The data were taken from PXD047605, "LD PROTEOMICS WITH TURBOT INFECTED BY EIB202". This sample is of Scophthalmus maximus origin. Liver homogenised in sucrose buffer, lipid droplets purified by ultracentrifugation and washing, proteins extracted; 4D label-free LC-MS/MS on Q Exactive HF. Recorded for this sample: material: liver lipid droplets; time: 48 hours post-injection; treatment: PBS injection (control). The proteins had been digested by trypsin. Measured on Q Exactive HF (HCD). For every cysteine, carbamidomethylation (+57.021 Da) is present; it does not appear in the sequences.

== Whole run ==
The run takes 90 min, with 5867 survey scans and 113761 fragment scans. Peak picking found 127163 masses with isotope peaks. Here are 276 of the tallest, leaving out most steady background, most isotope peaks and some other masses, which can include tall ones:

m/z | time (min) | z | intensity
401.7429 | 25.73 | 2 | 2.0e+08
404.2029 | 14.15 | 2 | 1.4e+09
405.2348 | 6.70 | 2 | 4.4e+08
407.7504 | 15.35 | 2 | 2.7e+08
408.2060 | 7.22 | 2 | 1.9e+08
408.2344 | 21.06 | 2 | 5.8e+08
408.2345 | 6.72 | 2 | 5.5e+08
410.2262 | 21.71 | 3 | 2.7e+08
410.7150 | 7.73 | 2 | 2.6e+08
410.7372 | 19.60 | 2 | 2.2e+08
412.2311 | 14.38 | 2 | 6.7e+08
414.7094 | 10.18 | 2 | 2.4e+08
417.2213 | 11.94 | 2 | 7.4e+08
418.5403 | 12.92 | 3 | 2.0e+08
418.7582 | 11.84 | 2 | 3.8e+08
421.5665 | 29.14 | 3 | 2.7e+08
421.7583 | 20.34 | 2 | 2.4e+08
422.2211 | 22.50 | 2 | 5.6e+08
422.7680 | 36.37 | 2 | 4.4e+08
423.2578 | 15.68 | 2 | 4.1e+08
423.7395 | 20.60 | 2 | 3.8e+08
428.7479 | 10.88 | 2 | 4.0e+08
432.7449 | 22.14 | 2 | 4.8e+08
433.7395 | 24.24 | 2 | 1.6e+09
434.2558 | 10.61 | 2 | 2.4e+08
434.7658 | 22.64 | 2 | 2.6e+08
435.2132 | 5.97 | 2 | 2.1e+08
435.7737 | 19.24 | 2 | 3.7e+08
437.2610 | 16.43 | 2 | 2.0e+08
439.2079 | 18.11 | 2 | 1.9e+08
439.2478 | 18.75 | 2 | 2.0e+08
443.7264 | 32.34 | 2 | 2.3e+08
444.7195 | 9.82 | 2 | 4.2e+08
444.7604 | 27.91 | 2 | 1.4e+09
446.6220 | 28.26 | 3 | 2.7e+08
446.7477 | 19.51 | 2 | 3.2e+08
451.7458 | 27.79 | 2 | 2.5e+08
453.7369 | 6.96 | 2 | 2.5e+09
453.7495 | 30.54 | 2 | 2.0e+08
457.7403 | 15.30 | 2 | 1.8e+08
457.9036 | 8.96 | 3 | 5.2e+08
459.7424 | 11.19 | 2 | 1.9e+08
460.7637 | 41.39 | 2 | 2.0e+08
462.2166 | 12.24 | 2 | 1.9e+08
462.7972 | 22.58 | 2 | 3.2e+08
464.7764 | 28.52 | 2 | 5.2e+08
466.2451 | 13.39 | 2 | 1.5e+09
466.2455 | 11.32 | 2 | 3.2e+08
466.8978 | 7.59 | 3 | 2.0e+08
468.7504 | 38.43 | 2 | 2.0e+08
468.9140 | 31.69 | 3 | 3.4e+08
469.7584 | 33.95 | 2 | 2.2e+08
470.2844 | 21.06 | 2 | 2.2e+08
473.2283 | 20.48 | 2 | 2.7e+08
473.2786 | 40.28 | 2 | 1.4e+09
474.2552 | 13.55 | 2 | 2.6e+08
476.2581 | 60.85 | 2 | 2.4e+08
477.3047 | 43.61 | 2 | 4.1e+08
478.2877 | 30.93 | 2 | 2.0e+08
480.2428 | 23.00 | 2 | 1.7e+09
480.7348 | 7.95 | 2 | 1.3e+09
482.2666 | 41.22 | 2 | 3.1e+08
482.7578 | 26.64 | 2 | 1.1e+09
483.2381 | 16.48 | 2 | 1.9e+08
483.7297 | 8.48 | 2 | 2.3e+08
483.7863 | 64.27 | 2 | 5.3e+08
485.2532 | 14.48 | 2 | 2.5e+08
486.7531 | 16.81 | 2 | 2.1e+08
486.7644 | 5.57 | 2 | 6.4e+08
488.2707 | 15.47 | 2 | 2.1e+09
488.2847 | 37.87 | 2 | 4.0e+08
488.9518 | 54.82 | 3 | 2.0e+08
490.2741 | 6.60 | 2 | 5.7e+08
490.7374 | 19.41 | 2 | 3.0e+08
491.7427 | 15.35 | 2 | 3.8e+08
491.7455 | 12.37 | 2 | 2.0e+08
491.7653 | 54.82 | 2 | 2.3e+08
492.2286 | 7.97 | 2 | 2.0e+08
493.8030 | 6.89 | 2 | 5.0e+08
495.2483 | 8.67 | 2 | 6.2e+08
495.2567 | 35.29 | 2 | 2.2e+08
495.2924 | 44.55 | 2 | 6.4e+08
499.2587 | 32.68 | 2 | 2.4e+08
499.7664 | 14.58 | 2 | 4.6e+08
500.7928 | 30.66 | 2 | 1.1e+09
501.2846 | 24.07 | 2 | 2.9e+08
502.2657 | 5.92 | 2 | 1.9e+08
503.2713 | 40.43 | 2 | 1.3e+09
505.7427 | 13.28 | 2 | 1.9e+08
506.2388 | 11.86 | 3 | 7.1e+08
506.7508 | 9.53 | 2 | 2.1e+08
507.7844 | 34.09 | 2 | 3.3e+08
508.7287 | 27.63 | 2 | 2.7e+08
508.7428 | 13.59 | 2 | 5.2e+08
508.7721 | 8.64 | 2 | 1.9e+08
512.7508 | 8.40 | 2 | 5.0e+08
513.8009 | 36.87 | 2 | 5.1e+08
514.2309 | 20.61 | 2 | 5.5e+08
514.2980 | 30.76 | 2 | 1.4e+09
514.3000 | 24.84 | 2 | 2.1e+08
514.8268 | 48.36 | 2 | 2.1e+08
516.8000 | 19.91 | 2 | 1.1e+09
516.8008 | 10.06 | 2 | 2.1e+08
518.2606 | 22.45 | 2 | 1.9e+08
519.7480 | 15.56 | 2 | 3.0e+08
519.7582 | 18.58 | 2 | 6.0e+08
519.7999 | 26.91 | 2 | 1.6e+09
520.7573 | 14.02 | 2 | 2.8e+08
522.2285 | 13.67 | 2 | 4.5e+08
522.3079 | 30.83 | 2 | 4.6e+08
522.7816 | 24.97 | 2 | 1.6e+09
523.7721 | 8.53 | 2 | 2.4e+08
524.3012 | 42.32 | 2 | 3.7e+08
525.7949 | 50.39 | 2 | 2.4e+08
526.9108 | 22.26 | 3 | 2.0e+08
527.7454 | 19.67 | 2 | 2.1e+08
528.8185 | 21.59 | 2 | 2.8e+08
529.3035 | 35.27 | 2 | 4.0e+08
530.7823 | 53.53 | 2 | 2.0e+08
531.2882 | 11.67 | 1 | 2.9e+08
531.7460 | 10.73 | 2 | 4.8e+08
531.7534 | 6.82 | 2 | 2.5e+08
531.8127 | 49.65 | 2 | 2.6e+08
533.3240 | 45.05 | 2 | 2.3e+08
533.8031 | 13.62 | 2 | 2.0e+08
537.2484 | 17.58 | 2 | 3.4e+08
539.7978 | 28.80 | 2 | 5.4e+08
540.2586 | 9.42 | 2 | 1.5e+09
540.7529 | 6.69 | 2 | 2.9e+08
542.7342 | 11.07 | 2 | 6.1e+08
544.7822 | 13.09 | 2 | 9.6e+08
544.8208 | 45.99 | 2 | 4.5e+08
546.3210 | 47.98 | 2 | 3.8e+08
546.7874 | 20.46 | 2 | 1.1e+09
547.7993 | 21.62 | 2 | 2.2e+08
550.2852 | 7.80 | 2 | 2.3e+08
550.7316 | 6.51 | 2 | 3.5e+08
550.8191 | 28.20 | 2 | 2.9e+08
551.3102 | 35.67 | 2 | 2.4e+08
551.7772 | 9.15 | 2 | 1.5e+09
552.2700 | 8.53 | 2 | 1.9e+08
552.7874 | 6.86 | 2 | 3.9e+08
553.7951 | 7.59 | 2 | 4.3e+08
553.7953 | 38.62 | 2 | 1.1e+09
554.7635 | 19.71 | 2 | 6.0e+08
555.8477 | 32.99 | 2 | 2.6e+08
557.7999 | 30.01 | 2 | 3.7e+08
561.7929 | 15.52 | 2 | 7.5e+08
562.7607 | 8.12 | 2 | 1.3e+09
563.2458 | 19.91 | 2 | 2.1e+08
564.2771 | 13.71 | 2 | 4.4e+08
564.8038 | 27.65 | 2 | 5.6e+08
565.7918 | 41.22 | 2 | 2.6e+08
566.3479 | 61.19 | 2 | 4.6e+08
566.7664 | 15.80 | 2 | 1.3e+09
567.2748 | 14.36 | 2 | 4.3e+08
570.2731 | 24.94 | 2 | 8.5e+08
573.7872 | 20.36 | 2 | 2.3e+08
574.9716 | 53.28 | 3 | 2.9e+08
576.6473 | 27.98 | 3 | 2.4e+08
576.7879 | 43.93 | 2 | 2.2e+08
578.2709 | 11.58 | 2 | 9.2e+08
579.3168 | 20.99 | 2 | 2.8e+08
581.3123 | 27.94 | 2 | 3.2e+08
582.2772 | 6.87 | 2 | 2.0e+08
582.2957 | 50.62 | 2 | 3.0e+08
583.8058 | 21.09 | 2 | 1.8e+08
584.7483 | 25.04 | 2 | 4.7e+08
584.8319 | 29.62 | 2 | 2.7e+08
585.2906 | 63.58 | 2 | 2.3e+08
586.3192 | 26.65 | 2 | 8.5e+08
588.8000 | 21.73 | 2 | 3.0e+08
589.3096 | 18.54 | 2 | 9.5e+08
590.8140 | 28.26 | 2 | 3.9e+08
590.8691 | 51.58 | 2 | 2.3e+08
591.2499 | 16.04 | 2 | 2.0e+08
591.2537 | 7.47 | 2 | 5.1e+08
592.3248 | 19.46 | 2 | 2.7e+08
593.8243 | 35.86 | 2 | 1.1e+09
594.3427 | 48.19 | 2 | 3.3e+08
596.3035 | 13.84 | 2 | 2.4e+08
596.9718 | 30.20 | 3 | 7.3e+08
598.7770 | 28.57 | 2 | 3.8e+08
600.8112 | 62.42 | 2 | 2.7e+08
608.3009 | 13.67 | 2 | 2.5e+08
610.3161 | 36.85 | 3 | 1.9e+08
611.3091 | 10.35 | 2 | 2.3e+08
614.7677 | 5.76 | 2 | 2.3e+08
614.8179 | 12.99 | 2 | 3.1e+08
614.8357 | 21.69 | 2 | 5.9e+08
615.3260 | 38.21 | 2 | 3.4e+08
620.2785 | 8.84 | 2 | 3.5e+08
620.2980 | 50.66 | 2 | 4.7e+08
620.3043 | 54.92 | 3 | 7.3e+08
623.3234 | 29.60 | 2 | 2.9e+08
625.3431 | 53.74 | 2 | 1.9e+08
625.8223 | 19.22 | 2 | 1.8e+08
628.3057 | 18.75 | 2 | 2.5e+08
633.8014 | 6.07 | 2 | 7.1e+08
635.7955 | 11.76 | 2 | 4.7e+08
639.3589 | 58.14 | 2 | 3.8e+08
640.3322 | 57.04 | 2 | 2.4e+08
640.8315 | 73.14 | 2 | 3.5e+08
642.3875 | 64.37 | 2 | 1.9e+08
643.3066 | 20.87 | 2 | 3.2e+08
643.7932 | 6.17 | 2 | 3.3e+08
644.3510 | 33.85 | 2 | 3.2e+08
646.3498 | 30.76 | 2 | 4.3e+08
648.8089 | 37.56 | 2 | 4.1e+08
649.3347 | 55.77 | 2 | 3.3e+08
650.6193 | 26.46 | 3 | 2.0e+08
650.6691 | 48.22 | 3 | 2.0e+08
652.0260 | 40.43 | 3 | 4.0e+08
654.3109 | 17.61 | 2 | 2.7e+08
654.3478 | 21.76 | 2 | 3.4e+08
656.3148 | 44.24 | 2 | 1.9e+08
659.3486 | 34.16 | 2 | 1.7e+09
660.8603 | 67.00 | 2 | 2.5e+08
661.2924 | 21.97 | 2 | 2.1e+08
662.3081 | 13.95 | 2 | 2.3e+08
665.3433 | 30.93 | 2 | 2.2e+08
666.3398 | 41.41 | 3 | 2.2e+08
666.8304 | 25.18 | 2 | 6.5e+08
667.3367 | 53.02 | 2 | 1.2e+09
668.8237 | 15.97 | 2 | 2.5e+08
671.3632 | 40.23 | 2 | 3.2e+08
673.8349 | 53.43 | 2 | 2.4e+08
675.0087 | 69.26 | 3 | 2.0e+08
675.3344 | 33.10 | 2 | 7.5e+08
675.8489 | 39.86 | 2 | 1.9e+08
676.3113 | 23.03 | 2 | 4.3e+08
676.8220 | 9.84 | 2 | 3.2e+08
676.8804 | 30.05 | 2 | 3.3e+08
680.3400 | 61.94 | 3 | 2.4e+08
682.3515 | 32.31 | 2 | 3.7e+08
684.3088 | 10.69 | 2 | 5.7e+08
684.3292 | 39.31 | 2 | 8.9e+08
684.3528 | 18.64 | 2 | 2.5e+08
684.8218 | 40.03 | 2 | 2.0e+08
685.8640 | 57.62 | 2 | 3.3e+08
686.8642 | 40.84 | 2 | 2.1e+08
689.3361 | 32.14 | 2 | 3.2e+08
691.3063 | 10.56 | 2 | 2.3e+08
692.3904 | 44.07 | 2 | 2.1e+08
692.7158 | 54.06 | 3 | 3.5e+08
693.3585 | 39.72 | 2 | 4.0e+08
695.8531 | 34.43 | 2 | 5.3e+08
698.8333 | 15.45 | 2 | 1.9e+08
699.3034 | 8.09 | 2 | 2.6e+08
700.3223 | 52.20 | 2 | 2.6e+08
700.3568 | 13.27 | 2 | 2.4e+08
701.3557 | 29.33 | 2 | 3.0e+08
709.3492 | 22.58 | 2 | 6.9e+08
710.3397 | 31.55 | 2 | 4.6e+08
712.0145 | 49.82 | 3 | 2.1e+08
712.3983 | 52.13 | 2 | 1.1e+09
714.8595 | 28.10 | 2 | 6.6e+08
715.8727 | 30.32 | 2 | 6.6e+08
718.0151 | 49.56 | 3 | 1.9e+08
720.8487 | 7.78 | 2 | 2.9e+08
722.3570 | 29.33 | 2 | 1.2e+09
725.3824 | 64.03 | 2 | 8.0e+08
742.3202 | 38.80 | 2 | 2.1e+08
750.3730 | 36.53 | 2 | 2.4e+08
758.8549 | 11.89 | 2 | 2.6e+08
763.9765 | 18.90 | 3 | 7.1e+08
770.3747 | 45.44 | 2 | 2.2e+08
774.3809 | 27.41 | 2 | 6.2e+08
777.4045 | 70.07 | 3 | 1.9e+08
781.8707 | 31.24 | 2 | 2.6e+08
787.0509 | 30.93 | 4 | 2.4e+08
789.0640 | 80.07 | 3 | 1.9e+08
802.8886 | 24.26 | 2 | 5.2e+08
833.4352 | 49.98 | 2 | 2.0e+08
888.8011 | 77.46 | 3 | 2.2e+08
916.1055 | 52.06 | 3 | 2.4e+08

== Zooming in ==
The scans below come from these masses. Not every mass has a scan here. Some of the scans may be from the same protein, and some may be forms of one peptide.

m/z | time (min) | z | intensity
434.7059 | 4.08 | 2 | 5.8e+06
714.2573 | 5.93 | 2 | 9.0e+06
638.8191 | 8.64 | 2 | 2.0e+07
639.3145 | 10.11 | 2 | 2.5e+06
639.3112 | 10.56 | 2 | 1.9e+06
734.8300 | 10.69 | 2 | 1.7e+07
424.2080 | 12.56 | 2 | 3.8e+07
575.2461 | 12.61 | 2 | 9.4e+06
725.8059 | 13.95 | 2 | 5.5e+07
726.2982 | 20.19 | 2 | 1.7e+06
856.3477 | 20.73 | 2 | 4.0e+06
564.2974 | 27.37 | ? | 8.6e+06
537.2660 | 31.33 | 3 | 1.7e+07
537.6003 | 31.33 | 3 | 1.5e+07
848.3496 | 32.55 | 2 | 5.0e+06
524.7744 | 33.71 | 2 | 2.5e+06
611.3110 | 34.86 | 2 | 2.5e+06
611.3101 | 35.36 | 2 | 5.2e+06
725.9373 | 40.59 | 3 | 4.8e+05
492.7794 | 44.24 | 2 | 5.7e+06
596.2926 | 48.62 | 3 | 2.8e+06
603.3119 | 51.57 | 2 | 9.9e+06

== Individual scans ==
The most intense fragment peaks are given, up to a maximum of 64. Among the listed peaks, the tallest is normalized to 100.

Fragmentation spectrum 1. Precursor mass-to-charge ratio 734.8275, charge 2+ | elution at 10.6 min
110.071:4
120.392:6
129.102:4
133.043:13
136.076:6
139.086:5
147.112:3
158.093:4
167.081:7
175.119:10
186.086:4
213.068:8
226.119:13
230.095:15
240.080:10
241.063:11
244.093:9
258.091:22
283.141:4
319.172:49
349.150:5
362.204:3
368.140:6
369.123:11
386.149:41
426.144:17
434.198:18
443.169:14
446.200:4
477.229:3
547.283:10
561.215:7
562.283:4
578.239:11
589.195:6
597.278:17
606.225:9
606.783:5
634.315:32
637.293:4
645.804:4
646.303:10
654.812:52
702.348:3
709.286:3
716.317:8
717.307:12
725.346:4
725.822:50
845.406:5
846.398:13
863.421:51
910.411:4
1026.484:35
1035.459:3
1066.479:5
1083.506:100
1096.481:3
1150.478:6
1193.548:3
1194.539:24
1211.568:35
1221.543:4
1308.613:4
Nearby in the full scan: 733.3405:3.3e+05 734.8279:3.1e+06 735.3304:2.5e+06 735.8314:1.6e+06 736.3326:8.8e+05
Ion assignments: 1083.506 is y10+, 654.812 is y12++, 863.421 is y8+, 725.822 is precursor-H2O++, 319.172 is y3+, 386.149 is b3+, 1211.568 is y11+, 1026.484 is y9+, 634.315 is y6+, 1194.539 is y11-NH3+, 258.091 is b2+, 434.198 is y4+, 426.144 is b4-NH3+, 597.278 is y11-H2O++, 230.095 is a2+, 443.169 is b4+, 133.043 is a1+, 846.398 is y8-NH3+, 226.119 is internal-PQ, 369.123 is b3-NH3+, 175.119 is y1+, 547.283 is y5+, 240.080 is b2-H2O+, 646.303 is y12-NH3++, 136.076 is imm Y, 368.140 is b3-H2O+, 1150.478 is b10+, 845.406 is y8-H2O+, 349.150 is internal-QGY, 1066.479 is y10-NH3+, 1308.613 is y12+, 645.804 is y12-H2O++, 186.086 is internal-QG, 283.141 is internal-PQG, 158.093 is y1-NH3+, 446.200 is internal-PQGY, 1193.548 is y11-H2O+, 1035.459 is b9+
Putative IDs:
  CPQGYQTSLDGSR, 0.99
Source protein: Fibrillin-1 (SMAX5B_012734, A0A2U9BBN6)

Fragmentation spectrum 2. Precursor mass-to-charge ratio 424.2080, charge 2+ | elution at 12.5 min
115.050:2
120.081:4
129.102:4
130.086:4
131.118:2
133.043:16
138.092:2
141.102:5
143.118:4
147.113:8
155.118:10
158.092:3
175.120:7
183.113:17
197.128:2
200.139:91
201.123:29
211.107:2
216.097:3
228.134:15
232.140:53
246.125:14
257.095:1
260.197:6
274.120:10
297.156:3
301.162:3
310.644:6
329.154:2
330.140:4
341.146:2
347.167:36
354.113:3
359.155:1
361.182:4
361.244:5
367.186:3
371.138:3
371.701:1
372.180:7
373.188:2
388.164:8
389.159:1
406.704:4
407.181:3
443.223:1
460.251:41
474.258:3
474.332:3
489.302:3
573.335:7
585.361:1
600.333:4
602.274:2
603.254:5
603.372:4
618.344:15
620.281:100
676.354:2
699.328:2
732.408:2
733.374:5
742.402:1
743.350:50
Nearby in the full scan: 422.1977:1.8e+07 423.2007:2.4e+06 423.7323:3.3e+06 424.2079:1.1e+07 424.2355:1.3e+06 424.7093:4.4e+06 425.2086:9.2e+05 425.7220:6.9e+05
Ion assignments: 620.281 is y5+, 200.139 is a2+, 232.140 is y2+, 460.251 is y4+, 347.167 is y3+, 133.043 is imm C(cam), 228.134 is b2+, 246.125 is internal-LC-CO, 274.120 is internal-LC, 388.164 is b3+, 175.120 is y1+, 310.644 is y5++, 603.254 is y5-NH3+, 330.140 is y3-NH3+, 367.186 is y6++, 371.138 is b3-NH3+, 158.092 is y1-NH3+, 211.107 is b2-NH3+, 329.154 is y3-H2O+, 443.223 is y4-NH3+
Putative IDs:
  NLCLN[Deamidated]GR, 0.98
Source protein: Fibrillin-1 (SMAX5B_012734, A0A2U9BBN6)

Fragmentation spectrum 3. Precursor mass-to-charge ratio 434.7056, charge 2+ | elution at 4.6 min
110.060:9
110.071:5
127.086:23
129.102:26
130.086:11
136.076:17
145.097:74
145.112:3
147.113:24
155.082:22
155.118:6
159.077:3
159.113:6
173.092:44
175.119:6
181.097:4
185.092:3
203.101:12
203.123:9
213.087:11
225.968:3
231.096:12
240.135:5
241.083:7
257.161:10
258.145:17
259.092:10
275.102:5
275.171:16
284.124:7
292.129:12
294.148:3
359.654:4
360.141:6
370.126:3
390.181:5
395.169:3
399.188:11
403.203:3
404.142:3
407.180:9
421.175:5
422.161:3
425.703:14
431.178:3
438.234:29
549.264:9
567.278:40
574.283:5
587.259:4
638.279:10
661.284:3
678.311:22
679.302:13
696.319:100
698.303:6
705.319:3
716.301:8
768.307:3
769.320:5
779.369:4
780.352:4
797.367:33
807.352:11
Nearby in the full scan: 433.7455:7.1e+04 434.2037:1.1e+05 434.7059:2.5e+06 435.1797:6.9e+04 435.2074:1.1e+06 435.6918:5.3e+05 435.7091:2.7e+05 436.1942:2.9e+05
Ion assignments: 696.319 is y5+, 145.097 is a2+, 173.092 is b2+, 567.278 is y4+, 797.367 is y6+, 438.234 is y3+, 129.102 is y1-H2O+, 147.113 is y1+, 155.082 is b2-H2O+, 678.311 is y5-H2O+, 258.145 is y2-NH3+, 136.076 is imm Y, 275.171 is y2+, 425.703 is precursor-H2O++, 231.096 is internal-TE, 203.101 is internal-TE-CO, 292.129 is internal-YQ, 399.188 is y6++, 130.086 is y1-NH3+, 213.087 is internal-TE-H2O, 259.092 is internal-EE, 257.161 is y2-H2O+, 549.264 is y4-H2O+, 284.124 is b3-H2O+, 241.083 is internal-EE-H2O, 360.141 is internal-TEE, 390.181 is y6-H2O++, 431.178 is b4+
Putative IDs:
  ATEEYQK, 0.99
Source protein: Fibrillin-1 (SMAX5B_012734, A0A2U9BBN6)

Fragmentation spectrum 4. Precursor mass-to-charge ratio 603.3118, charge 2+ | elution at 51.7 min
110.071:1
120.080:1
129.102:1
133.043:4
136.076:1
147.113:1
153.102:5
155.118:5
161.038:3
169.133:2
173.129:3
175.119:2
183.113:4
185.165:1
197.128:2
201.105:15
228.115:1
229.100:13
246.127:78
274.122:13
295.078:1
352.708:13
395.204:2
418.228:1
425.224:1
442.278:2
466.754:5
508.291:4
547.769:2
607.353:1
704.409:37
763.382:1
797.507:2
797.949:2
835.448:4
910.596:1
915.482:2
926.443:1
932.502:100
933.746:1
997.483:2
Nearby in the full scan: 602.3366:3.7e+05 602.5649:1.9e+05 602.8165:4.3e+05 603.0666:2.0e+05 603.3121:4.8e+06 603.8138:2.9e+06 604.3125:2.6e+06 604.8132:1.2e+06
Ion assignments: 932.502 is y8+, 246.127 is a2+, 704.409 is y6+, 201.105 is internal-PM-CO, 229.100 is internal-PM, 352.708 is y6++, 274.122 is b2+, 466.754 is y8++, 508.291 is y4+, 835.448 is y7+, 133.043 is a1+, 197.128 is internal-PV, 395.204 is y3+, 169.133 is internal-PV-CO, 175.119 is y1+, 915.482 is y8-NH3+, 418.228 is y7++, 136.076 is imm Y, 607.353 is y5+, 425.224 is internal-PMPV
Putative IDs:
  CIPMPVIGYR, 0.99
Source protein: Fibrillin-1 (SMAX5B_012734, A0A2U9BBN6)

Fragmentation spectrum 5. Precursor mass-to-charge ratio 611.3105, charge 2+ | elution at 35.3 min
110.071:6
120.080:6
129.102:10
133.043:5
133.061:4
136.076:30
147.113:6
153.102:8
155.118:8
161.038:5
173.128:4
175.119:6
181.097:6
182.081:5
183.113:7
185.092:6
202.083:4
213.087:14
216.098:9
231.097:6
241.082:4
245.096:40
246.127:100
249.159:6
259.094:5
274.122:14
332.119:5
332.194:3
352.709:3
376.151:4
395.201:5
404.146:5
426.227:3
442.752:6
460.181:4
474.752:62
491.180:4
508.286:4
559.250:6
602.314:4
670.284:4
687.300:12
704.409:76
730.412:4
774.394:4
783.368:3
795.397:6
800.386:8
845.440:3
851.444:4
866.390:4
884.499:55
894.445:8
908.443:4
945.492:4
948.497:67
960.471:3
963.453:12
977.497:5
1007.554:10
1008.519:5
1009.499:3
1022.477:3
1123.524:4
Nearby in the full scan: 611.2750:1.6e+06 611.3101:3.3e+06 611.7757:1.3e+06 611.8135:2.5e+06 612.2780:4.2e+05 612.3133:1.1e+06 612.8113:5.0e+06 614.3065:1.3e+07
Compared with scan 4, the neutral mass is about 16.00 Da heavier. Recurring here: that scan's b2+, y1+, y3+, y4+, y6+ and y6++. Moved by the same mass, divided by the ion's charge: that scan's y7+ to 851.444, y7++ to 426.227, y8+ to 948.497, y8++ to 474.752.
Ion assignments: 246.127 is a2+, 704.409 is y6+, 948.497 is y8+, 474.752 is y8++, 884.499 is y8-CH4SO+, 245.096 is internal-PM[Oxidation], 136.076 is imm Y, 274.122 is b2+, 442.752 is y8-CH4SO++, 175.119 is y1+, 395.201 is y3+, 133.043 is a1+, 508.286 is y4+, 851.444 is y7+, 352.709 is y6++, 426.227 is y7++
Putative IDs:
  CIPM[Oxidation]PVIGYR, 0.99
Source protein: Fibrillin-1 (SMAX5B_012734, A0A2U9BBN6)

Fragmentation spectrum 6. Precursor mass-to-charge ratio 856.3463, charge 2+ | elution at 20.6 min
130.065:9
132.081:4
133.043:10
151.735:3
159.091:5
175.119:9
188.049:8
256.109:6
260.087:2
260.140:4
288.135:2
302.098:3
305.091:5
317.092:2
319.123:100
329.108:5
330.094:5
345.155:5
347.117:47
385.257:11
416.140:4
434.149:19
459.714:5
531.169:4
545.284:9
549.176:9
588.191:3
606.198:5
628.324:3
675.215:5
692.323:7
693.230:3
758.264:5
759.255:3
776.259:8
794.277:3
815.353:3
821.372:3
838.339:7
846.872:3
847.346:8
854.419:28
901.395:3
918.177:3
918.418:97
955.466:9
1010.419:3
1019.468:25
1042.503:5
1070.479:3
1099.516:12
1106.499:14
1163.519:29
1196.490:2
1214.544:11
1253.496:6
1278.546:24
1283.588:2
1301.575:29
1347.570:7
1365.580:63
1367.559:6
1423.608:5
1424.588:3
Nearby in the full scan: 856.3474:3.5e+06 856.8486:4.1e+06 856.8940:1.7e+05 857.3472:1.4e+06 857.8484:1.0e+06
Ion assignments: 319.123 is a2+, 918.418 is y7+, 1365.580 is y12+, 347.117 is b2+, 1163.519 is y10+, 1301.575 is y12-CH4SO+, 854.419 is y7-CH4SO+, 1019.468 is y8+, 1278.546 is y11+, 434.149 is b3+, 1106.499 is y9+, 1099.516 is y10-CH4SO+, 385.257 is y3+, 1214.544 is y11-CH4SO+, 133.043 is a1+, 549.176 is b4+, 955.466 is y8-CH4SO+, 175.119 is y1+, 545.284 is y4+, 847.346 is precursor-H2O++, 1347.570 is y12-H2O+, 692.323 is y5+, 675.215 is b6-H2O+, 159.091 is imm W, 1042.503 is y9-CH4SO+, 606.198 is b5+, 329.108 is b2-H2O+, 459.714 is y7++, 531.169 is b4-H2O+, 416.140 is b3-H2O+, 628.324 is y5-CH4SO+, 821.372 is y6+, 693.230 is b6+, 794.277 is b7+, 901.395 is y7-NH3+, 588.191 is b5-H2O+, 260.087 is internal-SDG
Putative IDs:
  CWSDGSTPEM[Oxidation]CPIR, 0.99
Source protein: Fibrillin-1 (SMAX5B_012734, A0A2U9BBN6)

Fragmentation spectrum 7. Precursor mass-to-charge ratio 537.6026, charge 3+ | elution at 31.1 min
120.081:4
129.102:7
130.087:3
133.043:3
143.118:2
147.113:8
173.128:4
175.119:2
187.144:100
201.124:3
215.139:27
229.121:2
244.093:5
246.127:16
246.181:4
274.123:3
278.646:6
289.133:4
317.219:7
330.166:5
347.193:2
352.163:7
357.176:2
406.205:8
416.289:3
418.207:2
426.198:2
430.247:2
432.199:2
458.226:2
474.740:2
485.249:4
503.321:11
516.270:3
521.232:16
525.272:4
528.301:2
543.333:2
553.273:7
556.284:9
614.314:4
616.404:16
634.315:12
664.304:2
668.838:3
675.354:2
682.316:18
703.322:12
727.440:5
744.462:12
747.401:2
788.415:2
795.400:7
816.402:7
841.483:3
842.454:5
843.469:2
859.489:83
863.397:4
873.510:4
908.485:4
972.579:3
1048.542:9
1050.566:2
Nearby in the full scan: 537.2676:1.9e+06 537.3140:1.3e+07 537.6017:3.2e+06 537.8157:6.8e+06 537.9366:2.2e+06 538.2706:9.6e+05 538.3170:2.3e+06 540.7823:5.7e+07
Ion assignments: 521.232 is y5+, 246.127 is a2+, 634.315 is y6+, 1048.542 is y10+, 406.205 is y4+, 863.397 is b7+, 120.081 is imm F, 274.123 is b2+, 668.838 is y12++, 133.043 is a1+, 432.199 is b7++, 747.401 is y7+, 175.119 is y1+
Putative IDs:
  CICKPGFLLDSSGR isolated at M+1, 0.95
Source protein: Fibrillin-1 (SMAX5B_012734, A0A2U9BBN6)

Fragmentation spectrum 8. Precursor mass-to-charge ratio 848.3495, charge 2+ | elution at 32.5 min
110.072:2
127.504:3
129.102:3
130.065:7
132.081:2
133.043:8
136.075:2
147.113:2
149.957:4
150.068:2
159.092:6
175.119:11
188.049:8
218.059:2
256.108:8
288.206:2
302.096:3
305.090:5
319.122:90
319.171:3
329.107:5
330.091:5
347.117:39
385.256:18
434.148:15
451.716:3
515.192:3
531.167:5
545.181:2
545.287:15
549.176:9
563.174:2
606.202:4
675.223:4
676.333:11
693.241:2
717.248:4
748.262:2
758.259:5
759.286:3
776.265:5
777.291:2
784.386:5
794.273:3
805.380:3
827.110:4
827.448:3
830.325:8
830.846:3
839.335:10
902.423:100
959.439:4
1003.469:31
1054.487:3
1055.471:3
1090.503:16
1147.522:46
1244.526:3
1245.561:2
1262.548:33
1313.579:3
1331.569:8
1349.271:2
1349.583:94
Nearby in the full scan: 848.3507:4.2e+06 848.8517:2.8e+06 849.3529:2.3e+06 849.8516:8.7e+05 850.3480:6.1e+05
Relative to scan 6, this peptide measures about 15.99 Da lighter. Recurring here: that scan's b2+, b3+, b4+, b5+, b7+, y1+, y3+ and y4+. Shifted by that mass, divided by the ion's charge: scan 6's y5+ to 676.333, y7+ to 902.423, y7++ to 451.716, y8+ to 1003.469, y9+ to 1090.503.
Ion assignments: 902.423 is y7+, 1349.583 is y12+, 319.122 is a2+, 1147.522 is y10+, 347.117 is b2+, 1262.548 is y11+, 1003.469 is y8+, 385.256 is y3+, 1090.503 is y9+, 545.287 is y4+, 434.148 is b3+, 676.333 is y5+, 175.119 is y1+, 549.176 is b4+, 133.043 is a1+, 1331.569 is y12-H2O+, 159.092 is imm W, 776.265 is b7-H2O+, 531.167 is b4-H2O+, 329.107 is b2-H2O+, 675.223 is b6-H2O+, 606.202 is b5+, 794.273 is b7+, 451.716 is y7++, 288.206 is y2+
Putative IDs:
  CWSDGSTPEMCPIR, 0.99
Source protein: Fibrillin-1 (SMAX5B_012734, A0A2U9BBN6)

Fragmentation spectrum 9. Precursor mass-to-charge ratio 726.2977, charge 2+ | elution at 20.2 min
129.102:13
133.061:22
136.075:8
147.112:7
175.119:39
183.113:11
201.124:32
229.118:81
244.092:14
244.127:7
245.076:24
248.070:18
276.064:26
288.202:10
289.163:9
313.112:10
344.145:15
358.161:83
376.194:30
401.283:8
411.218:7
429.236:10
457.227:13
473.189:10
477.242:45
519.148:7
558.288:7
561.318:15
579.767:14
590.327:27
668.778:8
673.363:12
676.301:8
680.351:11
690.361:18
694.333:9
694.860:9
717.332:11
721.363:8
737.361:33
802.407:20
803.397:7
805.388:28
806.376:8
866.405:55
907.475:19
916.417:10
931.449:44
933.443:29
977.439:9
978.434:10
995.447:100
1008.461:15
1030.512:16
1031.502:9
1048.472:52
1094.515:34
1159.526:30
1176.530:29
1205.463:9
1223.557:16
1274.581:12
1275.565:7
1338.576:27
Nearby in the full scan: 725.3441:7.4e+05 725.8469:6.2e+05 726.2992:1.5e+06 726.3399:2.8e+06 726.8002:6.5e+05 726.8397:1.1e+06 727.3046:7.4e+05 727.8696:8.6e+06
Ion assignments: 1048.472 is y8+, 175.119 is y1+, 1176.530 is y9+, 933.443 is y7+, 805.388 is y6+, 276.064 is b2+, 690.361 is y5+, 248.070 is a2+, 561.318 is y4+, 579.767 is y9-H2O++, 288.202 is y2+, 916.417 is y7-NH3+, 401.283 is y3+, 668.778 is y10++, 519.148 is b4+
Putative IDs:
  N[Deamidated]CQDQDECLIR, 0.99
Source protein: Fibrillin-1 (SMAX5B_012734, A0A2U9BBN6)

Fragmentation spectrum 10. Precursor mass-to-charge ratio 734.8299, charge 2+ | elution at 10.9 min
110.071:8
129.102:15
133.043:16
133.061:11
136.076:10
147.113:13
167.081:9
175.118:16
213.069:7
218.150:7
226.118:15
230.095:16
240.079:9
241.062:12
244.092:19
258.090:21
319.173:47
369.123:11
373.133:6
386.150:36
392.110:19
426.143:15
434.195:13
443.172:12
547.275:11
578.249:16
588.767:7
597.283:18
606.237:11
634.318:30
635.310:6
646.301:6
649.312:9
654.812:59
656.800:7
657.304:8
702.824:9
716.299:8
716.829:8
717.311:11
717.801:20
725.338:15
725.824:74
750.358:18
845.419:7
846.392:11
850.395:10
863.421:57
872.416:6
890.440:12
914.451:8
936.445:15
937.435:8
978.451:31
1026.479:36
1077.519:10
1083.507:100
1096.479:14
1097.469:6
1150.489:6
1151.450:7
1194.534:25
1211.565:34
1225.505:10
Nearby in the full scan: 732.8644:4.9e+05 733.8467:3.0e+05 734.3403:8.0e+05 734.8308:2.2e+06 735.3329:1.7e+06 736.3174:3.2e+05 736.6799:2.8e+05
The same precursor as scan 1 and at about the same time. Recurring here: scan 1's y4+, y5+, y6+, y8+, y9+, y10+, y11+ and y12++.
Ion assignments: 1083.507 is y10+, 725.824 is precursor-H2O++, 654.812 is y12++, 863.421 is y8+, 319.173 is y3+, 386.150 is b3+, 1026.479 is y9+, 1211.565 is y11+, 634.318 is y6+, 1194.534 is y11-NH3+, 258.090 is b2+, 597.283 is y11-H2O++, 133.043 is a1+, 175.118 is y1+, 230.095 is a2+, 226.118 is internal-PQ, 426.143 is b4-NH3+, 434.195 is y4+, 443.172 is b4+, 369.123 is b3-NH3+, 606.237 is b5+, 846.392 is y8-NH3+, 547.275 is y5+, 136.076 is imm Y, 240.079 is b2-H2O+, 845.419 is y8-H2O+, 646.301 is y12-NH3++, 1150.489 is b10+
Putative IDs:
  CPQGYQTSLDGSR, 0.99
Source protein: Fibrillin-1 (SMAX5B_012734, A0A2U9BBN6)

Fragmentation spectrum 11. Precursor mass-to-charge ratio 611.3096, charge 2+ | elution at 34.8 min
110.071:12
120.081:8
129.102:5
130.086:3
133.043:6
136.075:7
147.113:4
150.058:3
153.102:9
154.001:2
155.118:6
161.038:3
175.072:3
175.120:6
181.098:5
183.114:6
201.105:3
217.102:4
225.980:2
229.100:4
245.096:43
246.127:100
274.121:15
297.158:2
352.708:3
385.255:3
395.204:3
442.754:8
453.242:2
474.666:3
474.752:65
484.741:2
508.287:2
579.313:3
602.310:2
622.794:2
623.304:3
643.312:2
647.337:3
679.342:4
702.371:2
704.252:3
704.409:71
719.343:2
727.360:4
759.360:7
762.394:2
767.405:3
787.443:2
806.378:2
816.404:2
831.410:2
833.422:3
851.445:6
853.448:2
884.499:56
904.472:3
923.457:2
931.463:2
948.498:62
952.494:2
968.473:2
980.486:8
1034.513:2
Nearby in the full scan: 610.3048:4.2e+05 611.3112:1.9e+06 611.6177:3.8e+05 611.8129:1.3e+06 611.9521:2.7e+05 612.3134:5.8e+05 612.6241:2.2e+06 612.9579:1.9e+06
The same precursor as scan 5 and at about the same time. Recurring here: that scan's y1+, y3+, y4+, y6+, y6++, y7+, y8+ and y8++.
Ion assignments: 246.127 is a2+, 704.409 is y6+, 474.752 is y8++, 948.498 is y8+, 884.499 is y8-CH4SO+, 245.096 is internal-PM[Oxidation], 274.121 is b2+, 442.754 is y8-CH4SO++, 136.075 is imm Y, 133.043 is a1+, 175.120 is y1+, 851.445 is y7+, 217.102 is internal-PM[Oxidation]-CO, 352.708 is y6++, 579.313 is precursor-CH4SO++, 395.204 is y3+, 787.443 is y7-CH4SO+, 931.463 is y8-NH3+, 508.287 is y4+, 602.310 is precursor-H2O++
Putative IDs:
  CIPM[Oxidation]PVIGYR, 0.99
Source protein: Fibrillin-1 (SMAX5B_012734, A0A2U9BBN6)

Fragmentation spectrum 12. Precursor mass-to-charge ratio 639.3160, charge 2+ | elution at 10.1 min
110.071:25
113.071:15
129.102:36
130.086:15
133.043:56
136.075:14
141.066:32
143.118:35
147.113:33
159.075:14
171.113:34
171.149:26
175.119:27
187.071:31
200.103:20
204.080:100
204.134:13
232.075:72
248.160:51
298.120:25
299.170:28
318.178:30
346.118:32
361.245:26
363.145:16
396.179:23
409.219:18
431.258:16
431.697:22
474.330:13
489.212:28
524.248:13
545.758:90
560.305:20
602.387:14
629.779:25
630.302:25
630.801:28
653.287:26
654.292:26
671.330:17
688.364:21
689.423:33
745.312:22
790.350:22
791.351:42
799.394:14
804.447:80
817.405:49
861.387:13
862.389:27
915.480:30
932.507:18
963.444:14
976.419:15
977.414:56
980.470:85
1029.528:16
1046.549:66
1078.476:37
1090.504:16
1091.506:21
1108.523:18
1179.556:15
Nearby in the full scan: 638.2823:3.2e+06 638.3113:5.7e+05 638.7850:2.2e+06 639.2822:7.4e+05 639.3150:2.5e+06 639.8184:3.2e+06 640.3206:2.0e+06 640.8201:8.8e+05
Ion assignments: 204.080 is a2+, 804.447 is y7+, 232.075 is b2+, 1046.549 is y9+, 133.043 is a1+, 248.160 is y2+, 129.102 is y1-H2O+, 689.423 is y6+, 147.113 is y1+, 346.118 is b3+, 915.480 is y8-NH3+, 630.801 is precursor-NH3++, 361.245 is y3+, 630.302 is precursor-H2O++, 932.507 is y8+, 1029.528 is y9-NH3+, 130.086 is y1-NH3+, 602.387 is y5+, 474.330 is y4+
Putative IDs:
  CANQN[Deamidated]SQLLTK, 0.90
Source protein: Fibrillin-1 (SMAX5B_012734, A0A2U9BBN6)

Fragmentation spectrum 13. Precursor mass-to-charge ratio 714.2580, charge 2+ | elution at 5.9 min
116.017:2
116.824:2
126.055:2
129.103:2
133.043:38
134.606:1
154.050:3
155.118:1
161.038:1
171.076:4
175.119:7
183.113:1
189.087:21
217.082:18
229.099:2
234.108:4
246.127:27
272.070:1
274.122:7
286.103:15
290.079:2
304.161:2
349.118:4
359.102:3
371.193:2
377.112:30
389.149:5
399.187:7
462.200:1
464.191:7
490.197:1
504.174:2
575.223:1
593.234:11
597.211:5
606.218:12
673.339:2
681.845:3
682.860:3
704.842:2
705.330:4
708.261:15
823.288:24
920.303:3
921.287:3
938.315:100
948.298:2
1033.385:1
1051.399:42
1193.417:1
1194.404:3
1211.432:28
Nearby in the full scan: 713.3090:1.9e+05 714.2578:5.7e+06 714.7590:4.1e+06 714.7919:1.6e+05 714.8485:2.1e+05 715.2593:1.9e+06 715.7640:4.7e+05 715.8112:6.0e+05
Ion assignments: 938.315 is y7+, 1051.399 is y8+, 133.043 is imm C(cam), 377.112 is b3+, 1211.432 is y9+, 246.127 is internal-CI-CO, 823.288 is y6+, 189.087 is a2+, 217.082 is b2+, 708.261 is y5+, 606.218 is y9++, 593.234 is y4+, 464.191 is y3+, 274.122 is internal-CI, 175.119 is y1+, 389.149 is internal-CID, 597.211 is y9-H2O++, 349.118 is a3+, 920.303 is y7-H2O+, 1194.404 is y9-NH3+, 359.102 is b3-H2O+, 921.287 is y7-NH3+, 304.161 is y2+, 290.079 is internal-EC, 504.174 is internal-CIDD, 462.200 is a4+, 490.197 is b4+, 1193.417 is y9-H2O+, 272.070 is internal-EC-H2O, 1033.385 is y8-H2O+, 575.223 is y4-H2O+
Putative IDs:
  SECIDDDECER, 0.99
Source protein: Fibrillin-1 (SMAX5B_012734, A0A2U9BBN6)

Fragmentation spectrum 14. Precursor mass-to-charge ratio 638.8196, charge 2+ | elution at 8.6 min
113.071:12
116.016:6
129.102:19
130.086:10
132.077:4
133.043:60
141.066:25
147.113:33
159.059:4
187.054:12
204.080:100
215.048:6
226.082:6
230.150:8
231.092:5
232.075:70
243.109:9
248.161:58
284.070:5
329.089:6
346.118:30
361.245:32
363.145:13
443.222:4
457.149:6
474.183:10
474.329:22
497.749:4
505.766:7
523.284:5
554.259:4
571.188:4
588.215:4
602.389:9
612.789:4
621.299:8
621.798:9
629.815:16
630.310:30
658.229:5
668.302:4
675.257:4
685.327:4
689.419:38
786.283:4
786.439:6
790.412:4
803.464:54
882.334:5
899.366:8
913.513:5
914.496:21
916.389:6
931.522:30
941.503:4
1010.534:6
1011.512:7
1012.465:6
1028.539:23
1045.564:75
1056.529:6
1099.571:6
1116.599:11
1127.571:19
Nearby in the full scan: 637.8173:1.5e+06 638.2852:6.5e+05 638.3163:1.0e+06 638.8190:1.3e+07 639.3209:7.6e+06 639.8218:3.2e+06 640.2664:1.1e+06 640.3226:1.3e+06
Against scan 12, this peptide measures about 0.99 Da lighter. Recurring here: scan 12's b2+, b3+, y1+, y2+, y3+, y4+, y5+ and y6+. Shifted by that mass: scan 12's y7+ to 803.464, y8+ to 931.522, y9+ to 1045.564.
Ion assignments: 204.080 is a2+, 1045.564 is y9+, 232.075 is b2+, 133.043 is a1+, 248.161 is y2+, 803.464 is y7+, 689.419 is y6+, 147.113 is y1+, 361.245 is y3+, 346.118 is b3+, 931.522 is y8+, 630.310 is precursor-NH3++, 1028.539 is y9-NH3+, 474.329 is y4+, 914.496 is y8-NH3+, 129.102 is y1-H2O+, 629.815 is precursor-H2O++, 1116.599 is y10+, 130.086 is y1-NH3+, 243.109 is internal-NQ, 602.389 is y5+, 230.150 is y2-H2O+, 899.366 is b8-NH3+, 329.089 is b3-NH3+, 1099.571 is y10-NH3+, 786.439 is y7-NH3+, 457.149 is b4-NH3+, 916.389 is b8+, 523.284 is y9++, 913.513 is y8-H2O+, 658.229 is b6-NH3+, 571.188 is b5-NH3+, 443.222 is internal-NSQL, 786.283 is b7-NH3+, 588.215 is b5+, 675.257 is b6+
Putative IDs:
  CANQNSQLLTK, 0.99
Source protein: Fibrillin-1 (SMAX5B_012734, A0A2U9BBN6)

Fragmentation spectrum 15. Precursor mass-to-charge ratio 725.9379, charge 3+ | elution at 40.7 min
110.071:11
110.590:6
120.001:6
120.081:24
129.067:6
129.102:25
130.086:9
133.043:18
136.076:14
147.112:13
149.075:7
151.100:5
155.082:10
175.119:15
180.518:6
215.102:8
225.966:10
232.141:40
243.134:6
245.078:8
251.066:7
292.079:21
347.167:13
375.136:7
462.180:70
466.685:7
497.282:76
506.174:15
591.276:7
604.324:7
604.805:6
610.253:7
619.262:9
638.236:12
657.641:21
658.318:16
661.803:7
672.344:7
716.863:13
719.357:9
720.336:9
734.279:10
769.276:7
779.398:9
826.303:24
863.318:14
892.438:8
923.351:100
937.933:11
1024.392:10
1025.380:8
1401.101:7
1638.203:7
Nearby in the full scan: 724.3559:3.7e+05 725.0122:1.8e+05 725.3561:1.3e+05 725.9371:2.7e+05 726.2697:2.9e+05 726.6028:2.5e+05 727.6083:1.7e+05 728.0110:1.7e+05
Ion assignments: 923.351 is y8+, 462.180 is y8++, 232.141 is y2+, 826.303 is y7+, 292.079 is b2+, 133.043 is imm C(cam), 175.119 is y1+, 506.174 is b4+, 863.318 is b7+, 347.167 is y3+, 638.236 is y5+, 155.082 is internal-PG, 734.279 is b6+, 1024.392 is y9+, 619.262 is b5+, 245.078 is internal-DE, 215.102 is internal-VD, 769.276 is y6+, 375.136 is internal-CVD
Putative IDs:
  MCVDIDECETPGMCMN[Deamidated]GR, 0.99
Source protein: Fibrillin-1 (SMAX5B_012734, A0A2U9BBN6)

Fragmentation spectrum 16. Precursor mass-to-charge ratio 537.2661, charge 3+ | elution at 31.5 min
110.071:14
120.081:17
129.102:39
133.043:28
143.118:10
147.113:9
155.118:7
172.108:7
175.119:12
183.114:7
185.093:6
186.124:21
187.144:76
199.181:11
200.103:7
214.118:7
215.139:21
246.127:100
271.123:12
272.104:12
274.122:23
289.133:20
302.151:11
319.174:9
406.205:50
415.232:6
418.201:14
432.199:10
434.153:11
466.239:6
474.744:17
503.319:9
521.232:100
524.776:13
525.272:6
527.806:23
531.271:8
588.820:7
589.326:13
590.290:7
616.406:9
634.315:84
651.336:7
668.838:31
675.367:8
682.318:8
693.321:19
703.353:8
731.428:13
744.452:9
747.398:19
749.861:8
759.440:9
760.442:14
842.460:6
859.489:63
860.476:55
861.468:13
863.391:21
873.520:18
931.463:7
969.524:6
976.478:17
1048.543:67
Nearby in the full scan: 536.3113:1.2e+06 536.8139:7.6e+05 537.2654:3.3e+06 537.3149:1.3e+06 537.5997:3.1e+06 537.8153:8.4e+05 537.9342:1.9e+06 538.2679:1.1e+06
Ion assignments: 246.127 is a2+, 521.232 is y5+, 634.315 is y6+, 1048.543 is y10+, 406.205 is y4+, 668.838 is y12++, 133.043 is a1+, 274.122 is b2+, 863.391 is b7+, 289.133 is internal-CK, 747.398 is y7+, 120.081 is imm F, 976.478 is b8+, 524.776 is y10++, 175.119 is y1+, 302.151 is internal-PGF, 434.153 is b3+, 432.199 is b7++, 319.174 is y3+, 588.820 is y11++, 415.232 is internal-PGFL
Putative IDs:
  CICKPGFLLDSSGR, 0.99
Source protein: Fibrillin-1 (SMAX5B_012734, A0A2U9BBN6)

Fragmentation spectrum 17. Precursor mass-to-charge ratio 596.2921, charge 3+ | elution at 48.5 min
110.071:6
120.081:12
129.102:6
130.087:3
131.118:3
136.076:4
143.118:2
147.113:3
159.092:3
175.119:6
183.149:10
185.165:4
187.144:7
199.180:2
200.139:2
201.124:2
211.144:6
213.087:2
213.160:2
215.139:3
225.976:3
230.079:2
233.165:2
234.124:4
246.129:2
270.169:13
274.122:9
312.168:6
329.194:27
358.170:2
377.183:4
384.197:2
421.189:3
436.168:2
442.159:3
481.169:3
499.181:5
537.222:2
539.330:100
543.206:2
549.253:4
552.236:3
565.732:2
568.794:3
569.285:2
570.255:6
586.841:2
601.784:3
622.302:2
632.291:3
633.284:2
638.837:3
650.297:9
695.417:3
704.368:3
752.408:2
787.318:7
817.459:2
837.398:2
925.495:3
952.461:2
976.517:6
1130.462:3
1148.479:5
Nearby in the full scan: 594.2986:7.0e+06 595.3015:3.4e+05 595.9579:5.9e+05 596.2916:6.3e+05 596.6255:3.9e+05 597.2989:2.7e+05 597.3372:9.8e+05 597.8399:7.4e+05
Ion assignments: 539.330 is y5+, 329.194 is y3+, 270.169 is y5++, 120.081 is imm F, 183.149 is internal-PI-CO, 274.122 is b2+, 650.297 is b5+, 211.144 is internal-PI, 175.119 is y1+, 312.168 is y3-NH3+, 1148.479 is b11+, 499.181 is internal-PDGN[Deamidated]GG, 549.253 is b4+, 377.183 is internal-FQT, 632.291 is b5-H2O+, 442.159 is internal-PDGN[Deamidated]G, 421.189 is b3+, 695.417 is y7+, 568.794 is y12++, 1130.462 is b11-H2O+, 622.302 is a5+, 246.129 is a2+, 213.087 is internal-PD, 436.168 is internal-CFQ, 230.079 is internal-GN[Deamidated]G
Putative IDs:
  LCFQTPDGN[Deamidated]GGVPIPGR isolated at M+1, 0.90
Source protein: Fibrillin-1 (SMAX5B_012734, A0A2U9BBN6)

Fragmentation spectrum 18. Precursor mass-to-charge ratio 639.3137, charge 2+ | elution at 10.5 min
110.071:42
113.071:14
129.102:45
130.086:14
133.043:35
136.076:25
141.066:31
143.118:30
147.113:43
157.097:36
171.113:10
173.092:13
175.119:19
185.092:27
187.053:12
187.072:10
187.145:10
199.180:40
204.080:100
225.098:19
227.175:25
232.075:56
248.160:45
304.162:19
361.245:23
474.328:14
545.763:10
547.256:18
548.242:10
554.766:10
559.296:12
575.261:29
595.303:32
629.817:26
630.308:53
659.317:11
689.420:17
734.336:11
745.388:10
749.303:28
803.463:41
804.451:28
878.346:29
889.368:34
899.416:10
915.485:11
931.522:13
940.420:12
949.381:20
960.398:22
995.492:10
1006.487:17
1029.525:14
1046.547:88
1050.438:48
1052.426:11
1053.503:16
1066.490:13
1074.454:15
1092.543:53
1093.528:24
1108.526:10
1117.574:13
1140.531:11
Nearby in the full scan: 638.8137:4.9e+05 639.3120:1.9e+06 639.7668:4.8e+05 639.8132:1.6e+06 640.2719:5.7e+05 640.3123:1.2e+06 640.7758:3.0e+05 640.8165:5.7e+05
Same precursor as scan 12 and at about the same time. A modification may sit on another residue here, which would move the fragments between the two sites. Shared peaks include scan 12's b2+, y1+, y2+, y3+, y4+, y6+ and y9+.
Ion assignments: 204.080 is a2+, 1046.547 is y9+, 232.075 is b2+, 630.308 is precursor-H2O++, 248.160 is y2+, 129.102 is y1-H2O+, 147.113 is y1+, 803.463 is y7+, 133.043 is a1+, 361.245 is y3+, 689.420 is y6+, 130.086 is y1-NH3+, 474.328 is y4+, 1029.525 is y9-NH3+, 1117.574 is y10+, 931.522 is y8+, 559.296 is y10++
Putative IDs:
  CAN[Deamidated]QNSQLLTK, 0.85
  CANQN[Deamidated]SQLLTK, 0.15
Source protein: Fibrillin-1 (SMAX5B_012734, A0A2U9BBN6)

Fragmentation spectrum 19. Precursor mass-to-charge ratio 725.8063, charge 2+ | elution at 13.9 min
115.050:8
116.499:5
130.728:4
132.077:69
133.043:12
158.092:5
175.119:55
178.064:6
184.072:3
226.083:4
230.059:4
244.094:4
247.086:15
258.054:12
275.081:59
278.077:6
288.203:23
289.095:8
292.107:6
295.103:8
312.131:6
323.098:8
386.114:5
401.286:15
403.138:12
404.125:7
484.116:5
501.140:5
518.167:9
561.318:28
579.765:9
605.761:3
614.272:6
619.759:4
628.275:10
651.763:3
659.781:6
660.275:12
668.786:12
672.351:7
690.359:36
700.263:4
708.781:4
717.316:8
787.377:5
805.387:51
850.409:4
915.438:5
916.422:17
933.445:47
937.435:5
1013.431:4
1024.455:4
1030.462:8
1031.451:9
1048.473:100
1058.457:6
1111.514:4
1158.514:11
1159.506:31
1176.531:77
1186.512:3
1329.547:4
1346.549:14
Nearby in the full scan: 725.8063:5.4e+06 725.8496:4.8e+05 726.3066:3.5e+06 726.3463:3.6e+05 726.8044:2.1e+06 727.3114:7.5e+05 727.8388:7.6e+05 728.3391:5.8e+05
Relative to scan 9, the neutral mass is about 0.98 Da lighter. Recurring here: that scan's y3+, y4+, y5+, y6+, y7+, y8+, y9+ and y10++. Shifted by that mass: scan 9's b2+ to 275.081, b4+ to 518.167.
Ion assignments: 1048.473 is y8+, 1176.531 is y9+, 275.081 is b2+, 175.119 is y1+, 805.387 is y6+, 933.445 is y7+, 690.359 is y5+, 1159.506 is y9-NH3+, 561.318 is y4+, 288.203 is y2+, 916.422 is y7-NH3+, 401.286 is y3+, 247.086 is a2+, 403.138 is b3+, 133.043 is imm C(cam), 668.786 is y10++, 660.275 is y10-NH3++, 258.054 is b2-NH3+, 1158.514 is y9-H2O+, 579.765 is y9-H2O++, 1031.451 is y8-NH3+, 518.167 is b4+, 289.095 is internal-CQ, 1030.462 is y8-H2O+, 672.351 is y5-H2O+, 404.125 is internal-CQD, 659.781 is y10-H2O++, 915.438 is y7-H2O+, 787.377 is y6-H2O+, 501.140 is b4-NH3+, 386.114 is b3-NH3+, 158.092 is y1-NH3+, 244.094 is internal-QD
Putative IDs:
  NCQDQDECLIR, 0.99
Source protein: Fibrillin-1 (SMAX5B_012734, A0A2U9BBN6)

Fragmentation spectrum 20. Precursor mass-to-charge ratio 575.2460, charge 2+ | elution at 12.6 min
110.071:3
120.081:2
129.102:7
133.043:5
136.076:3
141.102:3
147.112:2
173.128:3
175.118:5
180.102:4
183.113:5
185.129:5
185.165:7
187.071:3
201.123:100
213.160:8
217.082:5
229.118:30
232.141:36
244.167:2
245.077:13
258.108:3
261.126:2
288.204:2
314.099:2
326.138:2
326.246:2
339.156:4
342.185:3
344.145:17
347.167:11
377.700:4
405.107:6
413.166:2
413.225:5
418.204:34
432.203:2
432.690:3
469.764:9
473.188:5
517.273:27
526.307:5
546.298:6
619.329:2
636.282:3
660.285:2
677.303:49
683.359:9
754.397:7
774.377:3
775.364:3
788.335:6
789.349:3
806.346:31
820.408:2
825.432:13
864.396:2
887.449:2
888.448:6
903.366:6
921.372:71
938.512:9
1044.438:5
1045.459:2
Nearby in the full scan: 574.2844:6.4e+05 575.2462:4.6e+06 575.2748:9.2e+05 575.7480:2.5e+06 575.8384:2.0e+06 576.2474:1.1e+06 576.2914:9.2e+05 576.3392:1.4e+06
Ion assignments: 201.123 is a2+, 921.372 is y8+, 677.303 is y6+, 232.141 is y2+, 418.204 is y4+, 806.346 is y7+, 229.118 is b2+, 517.273 is y5+, 344.145 is b3+, 245.077 is internal-DE, 347.167 is y3+, 405.107 is internal-DEC, 903.366 is y8-H2O+, 788.335 is y7-H2O+, 473.188 is b4+, 175.118 is y1+, 217.082 is internal-DE-CO, 133.043 is imm C(cam), 339.156 is y6++, 187.071 is internal-AN[Deamidated], 326.138 is b3-H2O+
Putative IDs:
  DLDECVAN[Deamidated]GR, 0.99
Source protein: Fibrillin-1 (SMAX5B_012734, A0A2U9BBN6)

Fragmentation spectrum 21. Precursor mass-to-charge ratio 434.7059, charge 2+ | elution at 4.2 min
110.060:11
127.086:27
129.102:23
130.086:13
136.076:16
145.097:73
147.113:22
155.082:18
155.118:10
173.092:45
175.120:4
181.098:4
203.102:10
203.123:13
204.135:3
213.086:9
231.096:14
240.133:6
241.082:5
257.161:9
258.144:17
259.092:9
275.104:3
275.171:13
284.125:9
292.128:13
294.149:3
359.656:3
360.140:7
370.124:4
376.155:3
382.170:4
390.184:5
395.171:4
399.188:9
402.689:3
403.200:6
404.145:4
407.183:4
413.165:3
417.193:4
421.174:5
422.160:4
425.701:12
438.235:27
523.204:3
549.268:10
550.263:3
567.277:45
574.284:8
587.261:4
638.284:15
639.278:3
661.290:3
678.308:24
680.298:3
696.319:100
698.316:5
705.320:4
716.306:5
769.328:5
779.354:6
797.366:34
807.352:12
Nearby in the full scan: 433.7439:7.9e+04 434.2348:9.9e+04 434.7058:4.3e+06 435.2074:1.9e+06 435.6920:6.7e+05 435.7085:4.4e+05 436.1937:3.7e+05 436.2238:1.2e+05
The same precursor as scan 3 and at about the same time. Recurring here: scan 3's b2+, y1+, y2+, y3+, y4+, y5+, y6+ and y6++.
Ion assignments: 696.319 is y5+, 145.097 is a2+, 567.277 is y4+, 173.092 is b2+, 797.366 is y6+, 438.235 is y3+, 678.308 is y5-H2O+, 129.102 is y1-H2O+, 147.113 is y1+, 155.082 is b2-H2O+, 258.144 is y2-NH3+, 136.076 is imm Y, 231.096 is internal-TE, 292.128 is internal-YQ, 275.171 is y2+, 130.086 is y1-NH3+, 425.701 is precursor-H2O++, 549.268 is y4-H2O+, 203.102 is internal-TE-CO, 257.161 is y2-H2O+, 399.188 is y6++, 259.092 is internal-EE, 213.086 is internal-TE-H2O, 284.125 is b3-H2O+, 360.140 is internal-TEE, 779.354 is y6-H2O+, 390.184 is y6-H2O++, 241.082 is internal-EE-H2O, 421.174 is internal-EYQ, 523.204 is internal-TEEY, 413.165 is b4-H2O+
Putative IDs:
  ATEEYQK, 0.99
Source protein: Fibrillin-1 (SMAX5B_012734, A0A2U9BBN6)

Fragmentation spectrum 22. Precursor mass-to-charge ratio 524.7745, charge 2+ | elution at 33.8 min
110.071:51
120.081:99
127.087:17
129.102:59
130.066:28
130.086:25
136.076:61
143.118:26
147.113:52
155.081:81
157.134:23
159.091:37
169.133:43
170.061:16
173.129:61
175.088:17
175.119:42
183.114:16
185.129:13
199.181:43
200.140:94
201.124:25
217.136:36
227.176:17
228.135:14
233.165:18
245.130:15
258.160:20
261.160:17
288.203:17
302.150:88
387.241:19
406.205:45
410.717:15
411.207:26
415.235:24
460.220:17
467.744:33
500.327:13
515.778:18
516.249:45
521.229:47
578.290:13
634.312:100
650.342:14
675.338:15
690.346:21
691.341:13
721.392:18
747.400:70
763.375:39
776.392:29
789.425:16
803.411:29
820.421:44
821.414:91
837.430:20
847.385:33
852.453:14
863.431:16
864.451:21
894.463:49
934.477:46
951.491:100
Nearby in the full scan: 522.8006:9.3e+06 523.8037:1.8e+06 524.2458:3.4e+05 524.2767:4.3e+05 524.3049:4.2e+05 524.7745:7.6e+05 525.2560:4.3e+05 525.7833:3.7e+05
Compared with scan 16, the neutral mass is about 561.24 Da lighter. The peaks in common include scan 16's y1+, y4+, y5+, y6+ and y7+. Shifted by that mass: that scan's b7+ to 302.150 (b3+ here), b8+ to 415.235 (b4+ here).
Ion assignments: 634.312 is y6+, 951.491 is y9+, 120.081 is imm F, 302.150 is b3+, 155.081 is b2+, 747.400 is y7+, 894.463 is y8+, 521.229 is y5+, 934.477 is y9-NH3+, 406.205 is y4+, 175.119 is y1+, 415.235 is b4+, 387.241 is a4+, 127.087 is a2+
Putative IDs:
  PGFLLDSSGR, 0.99
Source protein: Fibrillin-1 (SMAX5B_012734, A0A2U9BBN6)

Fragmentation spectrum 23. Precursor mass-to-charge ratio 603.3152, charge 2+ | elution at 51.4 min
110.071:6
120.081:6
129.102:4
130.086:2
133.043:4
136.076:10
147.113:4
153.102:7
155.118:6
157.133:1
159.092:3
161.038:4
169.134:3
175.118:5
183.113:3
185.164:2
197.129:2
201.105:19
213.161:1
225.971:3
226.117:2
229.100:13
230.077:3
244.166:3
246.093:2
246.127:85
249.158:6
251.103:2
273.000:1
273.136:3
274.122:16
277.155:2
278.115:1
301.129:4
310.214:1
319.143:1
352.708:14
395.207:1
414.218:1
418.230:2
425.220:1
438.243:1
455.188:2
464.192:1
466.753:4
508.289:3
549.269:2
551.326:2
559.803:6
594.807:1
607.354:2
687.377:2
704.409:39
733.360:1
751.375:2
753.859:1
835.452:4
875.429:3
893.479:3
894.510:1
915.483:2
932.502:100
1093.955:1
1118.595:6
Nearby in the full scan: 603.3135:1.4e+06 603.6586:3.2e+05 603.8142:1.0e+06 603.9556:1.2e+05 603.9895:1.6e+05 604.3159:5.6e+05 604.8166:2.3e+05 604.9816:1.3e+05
Same precursor as scan 4 and at about the same time. Recurring here: scan 4's y4+, y5+, y6+, y6++, y7+, y7++, y8+ and y8++.
Ion assignments: 932.502 is y8+, 246.127 is a2+, 704.409 is y6+, 201.105 is internal-PM-CO, 274.122 is b2+, 352.708 is y6++, 229.100 is internal-PM, 136.076 is imm Y, 175.118 is y1+, 835.452 is y7+, 133.043 is a1+, 466.753 is y8++, 508.289 is y4+, 169.134 is internal-PV-CO, 687.377 is y6-NH3+, 197.129 is internal-PV, 915.483 is y8-NH3+, 418.230 is y7++, 607.354 is y5+, 185.164 is internal-VI-CO, 594.807 is precursor-NH3++, 213.161 is internal-VI, 395.207 is y3+, 310.214 is internal-PVI, 425.220 is internal-PMPV
Putative IDs:
  CIPMPVIGYR, 0.99
Source protein: Fibrillin-1 (SMAX5B_012734, A0A2U9BBN6)

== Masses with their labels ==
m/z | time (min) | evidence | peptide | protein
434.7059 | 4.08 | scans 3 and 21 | ATEEYQK | Fibrillin-1 (A0A2U9BBN6)
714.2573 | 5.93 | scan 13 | SECIDDDECER | Fibrillin-1 (A0A2U9BBN6)
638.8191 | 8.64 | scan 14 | CANQNSQLLTK | Fibrillin-1 (A0A2U9BBN6)
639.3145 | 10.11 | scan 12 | CANQN[Deamidated]SQLLTK | Fibrillin-1 (A0A2U9BBN6)
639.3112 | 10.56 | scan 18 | CAN[Deamidated]QNSQLLTK (site uncertain) | Fibrillin-1 (A0A2U9BBN6)
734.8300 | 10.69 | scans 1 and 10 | CPQGYQTSLDGSR | Fibrillin-1 (A0A2U9BBN6)
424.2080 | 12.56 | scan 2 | NLCLN[Deamidated]GR | Fibrillin-1 (A0A2U9BBN6)
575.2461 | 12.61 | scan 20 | DLDECVAN[Deamidated]GR | Fibrillin-1 (A0A2U9BBN6)
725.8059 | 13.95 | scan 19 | NCQDQDECLIR | Fibrillin-1 (A0A2U9BBN6)
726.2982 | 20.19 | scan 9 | N[Deamidated]CQDQDECLIR | Fibrillin-1 (A0A2U9BBN6)
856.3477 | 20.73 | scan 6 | CWSDGSTPEM[Oxidation]CPIR | Fibrillin-1 (A0A2U9BBN6)
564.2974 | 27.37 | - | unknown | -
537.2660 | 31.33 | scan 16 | CICKPGFLLDSSGR | Fibrillin-1 (A0A2U9BBN6)
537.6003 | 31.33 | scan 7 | CICKPGFLLDSSGR isolated at M+1 | Fibrillin-1 (A0A2U9BBN6)
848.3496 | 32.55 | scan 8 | CWSDGSTPEMCPIR | Fibrillin-1 (A0A2U9BBN6)
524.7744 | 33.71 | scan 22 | PGFLLDSSGR | Fibrillin-1 (A0A2U9BBN6)
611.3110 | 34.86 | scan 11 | CIPM[Oxidation]PVIGYR | Fibrillin-1 (A0A2U9BBN6)
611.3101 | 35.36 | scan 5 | CIPM[Oxidation]PVIGYR | Fibrillin-1 (A0A2U9BBN6)
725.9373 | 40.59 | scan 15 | MCVDIDECETPGMCMN[Deamidated]GR | Fibrillin-1 (A0A2U9BBN6)
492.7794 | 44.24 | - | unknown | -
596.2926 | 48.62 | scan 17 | LCFQTPDGN[Deamidated]GGVPIPGR isolated at M+1 | Fibrillin-1 (A0A2U9BBN6)
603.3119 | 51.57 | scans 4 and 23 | CIPMPVIGYR | Fibrillin-1 (A0A2U9BBN6)

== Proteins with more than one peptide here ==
- Scans 1, 2, 3, 4, 5, 6, 7, 8, 9, 10, 11, 12, 13, 14, 15, 16, 17, 18, 19, 20, 21, 22 and 23: 13 peptides of Fibrillin-1 (SMAX5B_012734, A0A2U9BBN6). These scans cover residues 326-338, 356-366, 376-413, 498-514, 527-537, 571-580, 610-620 and 637-668 of its 2913 residues.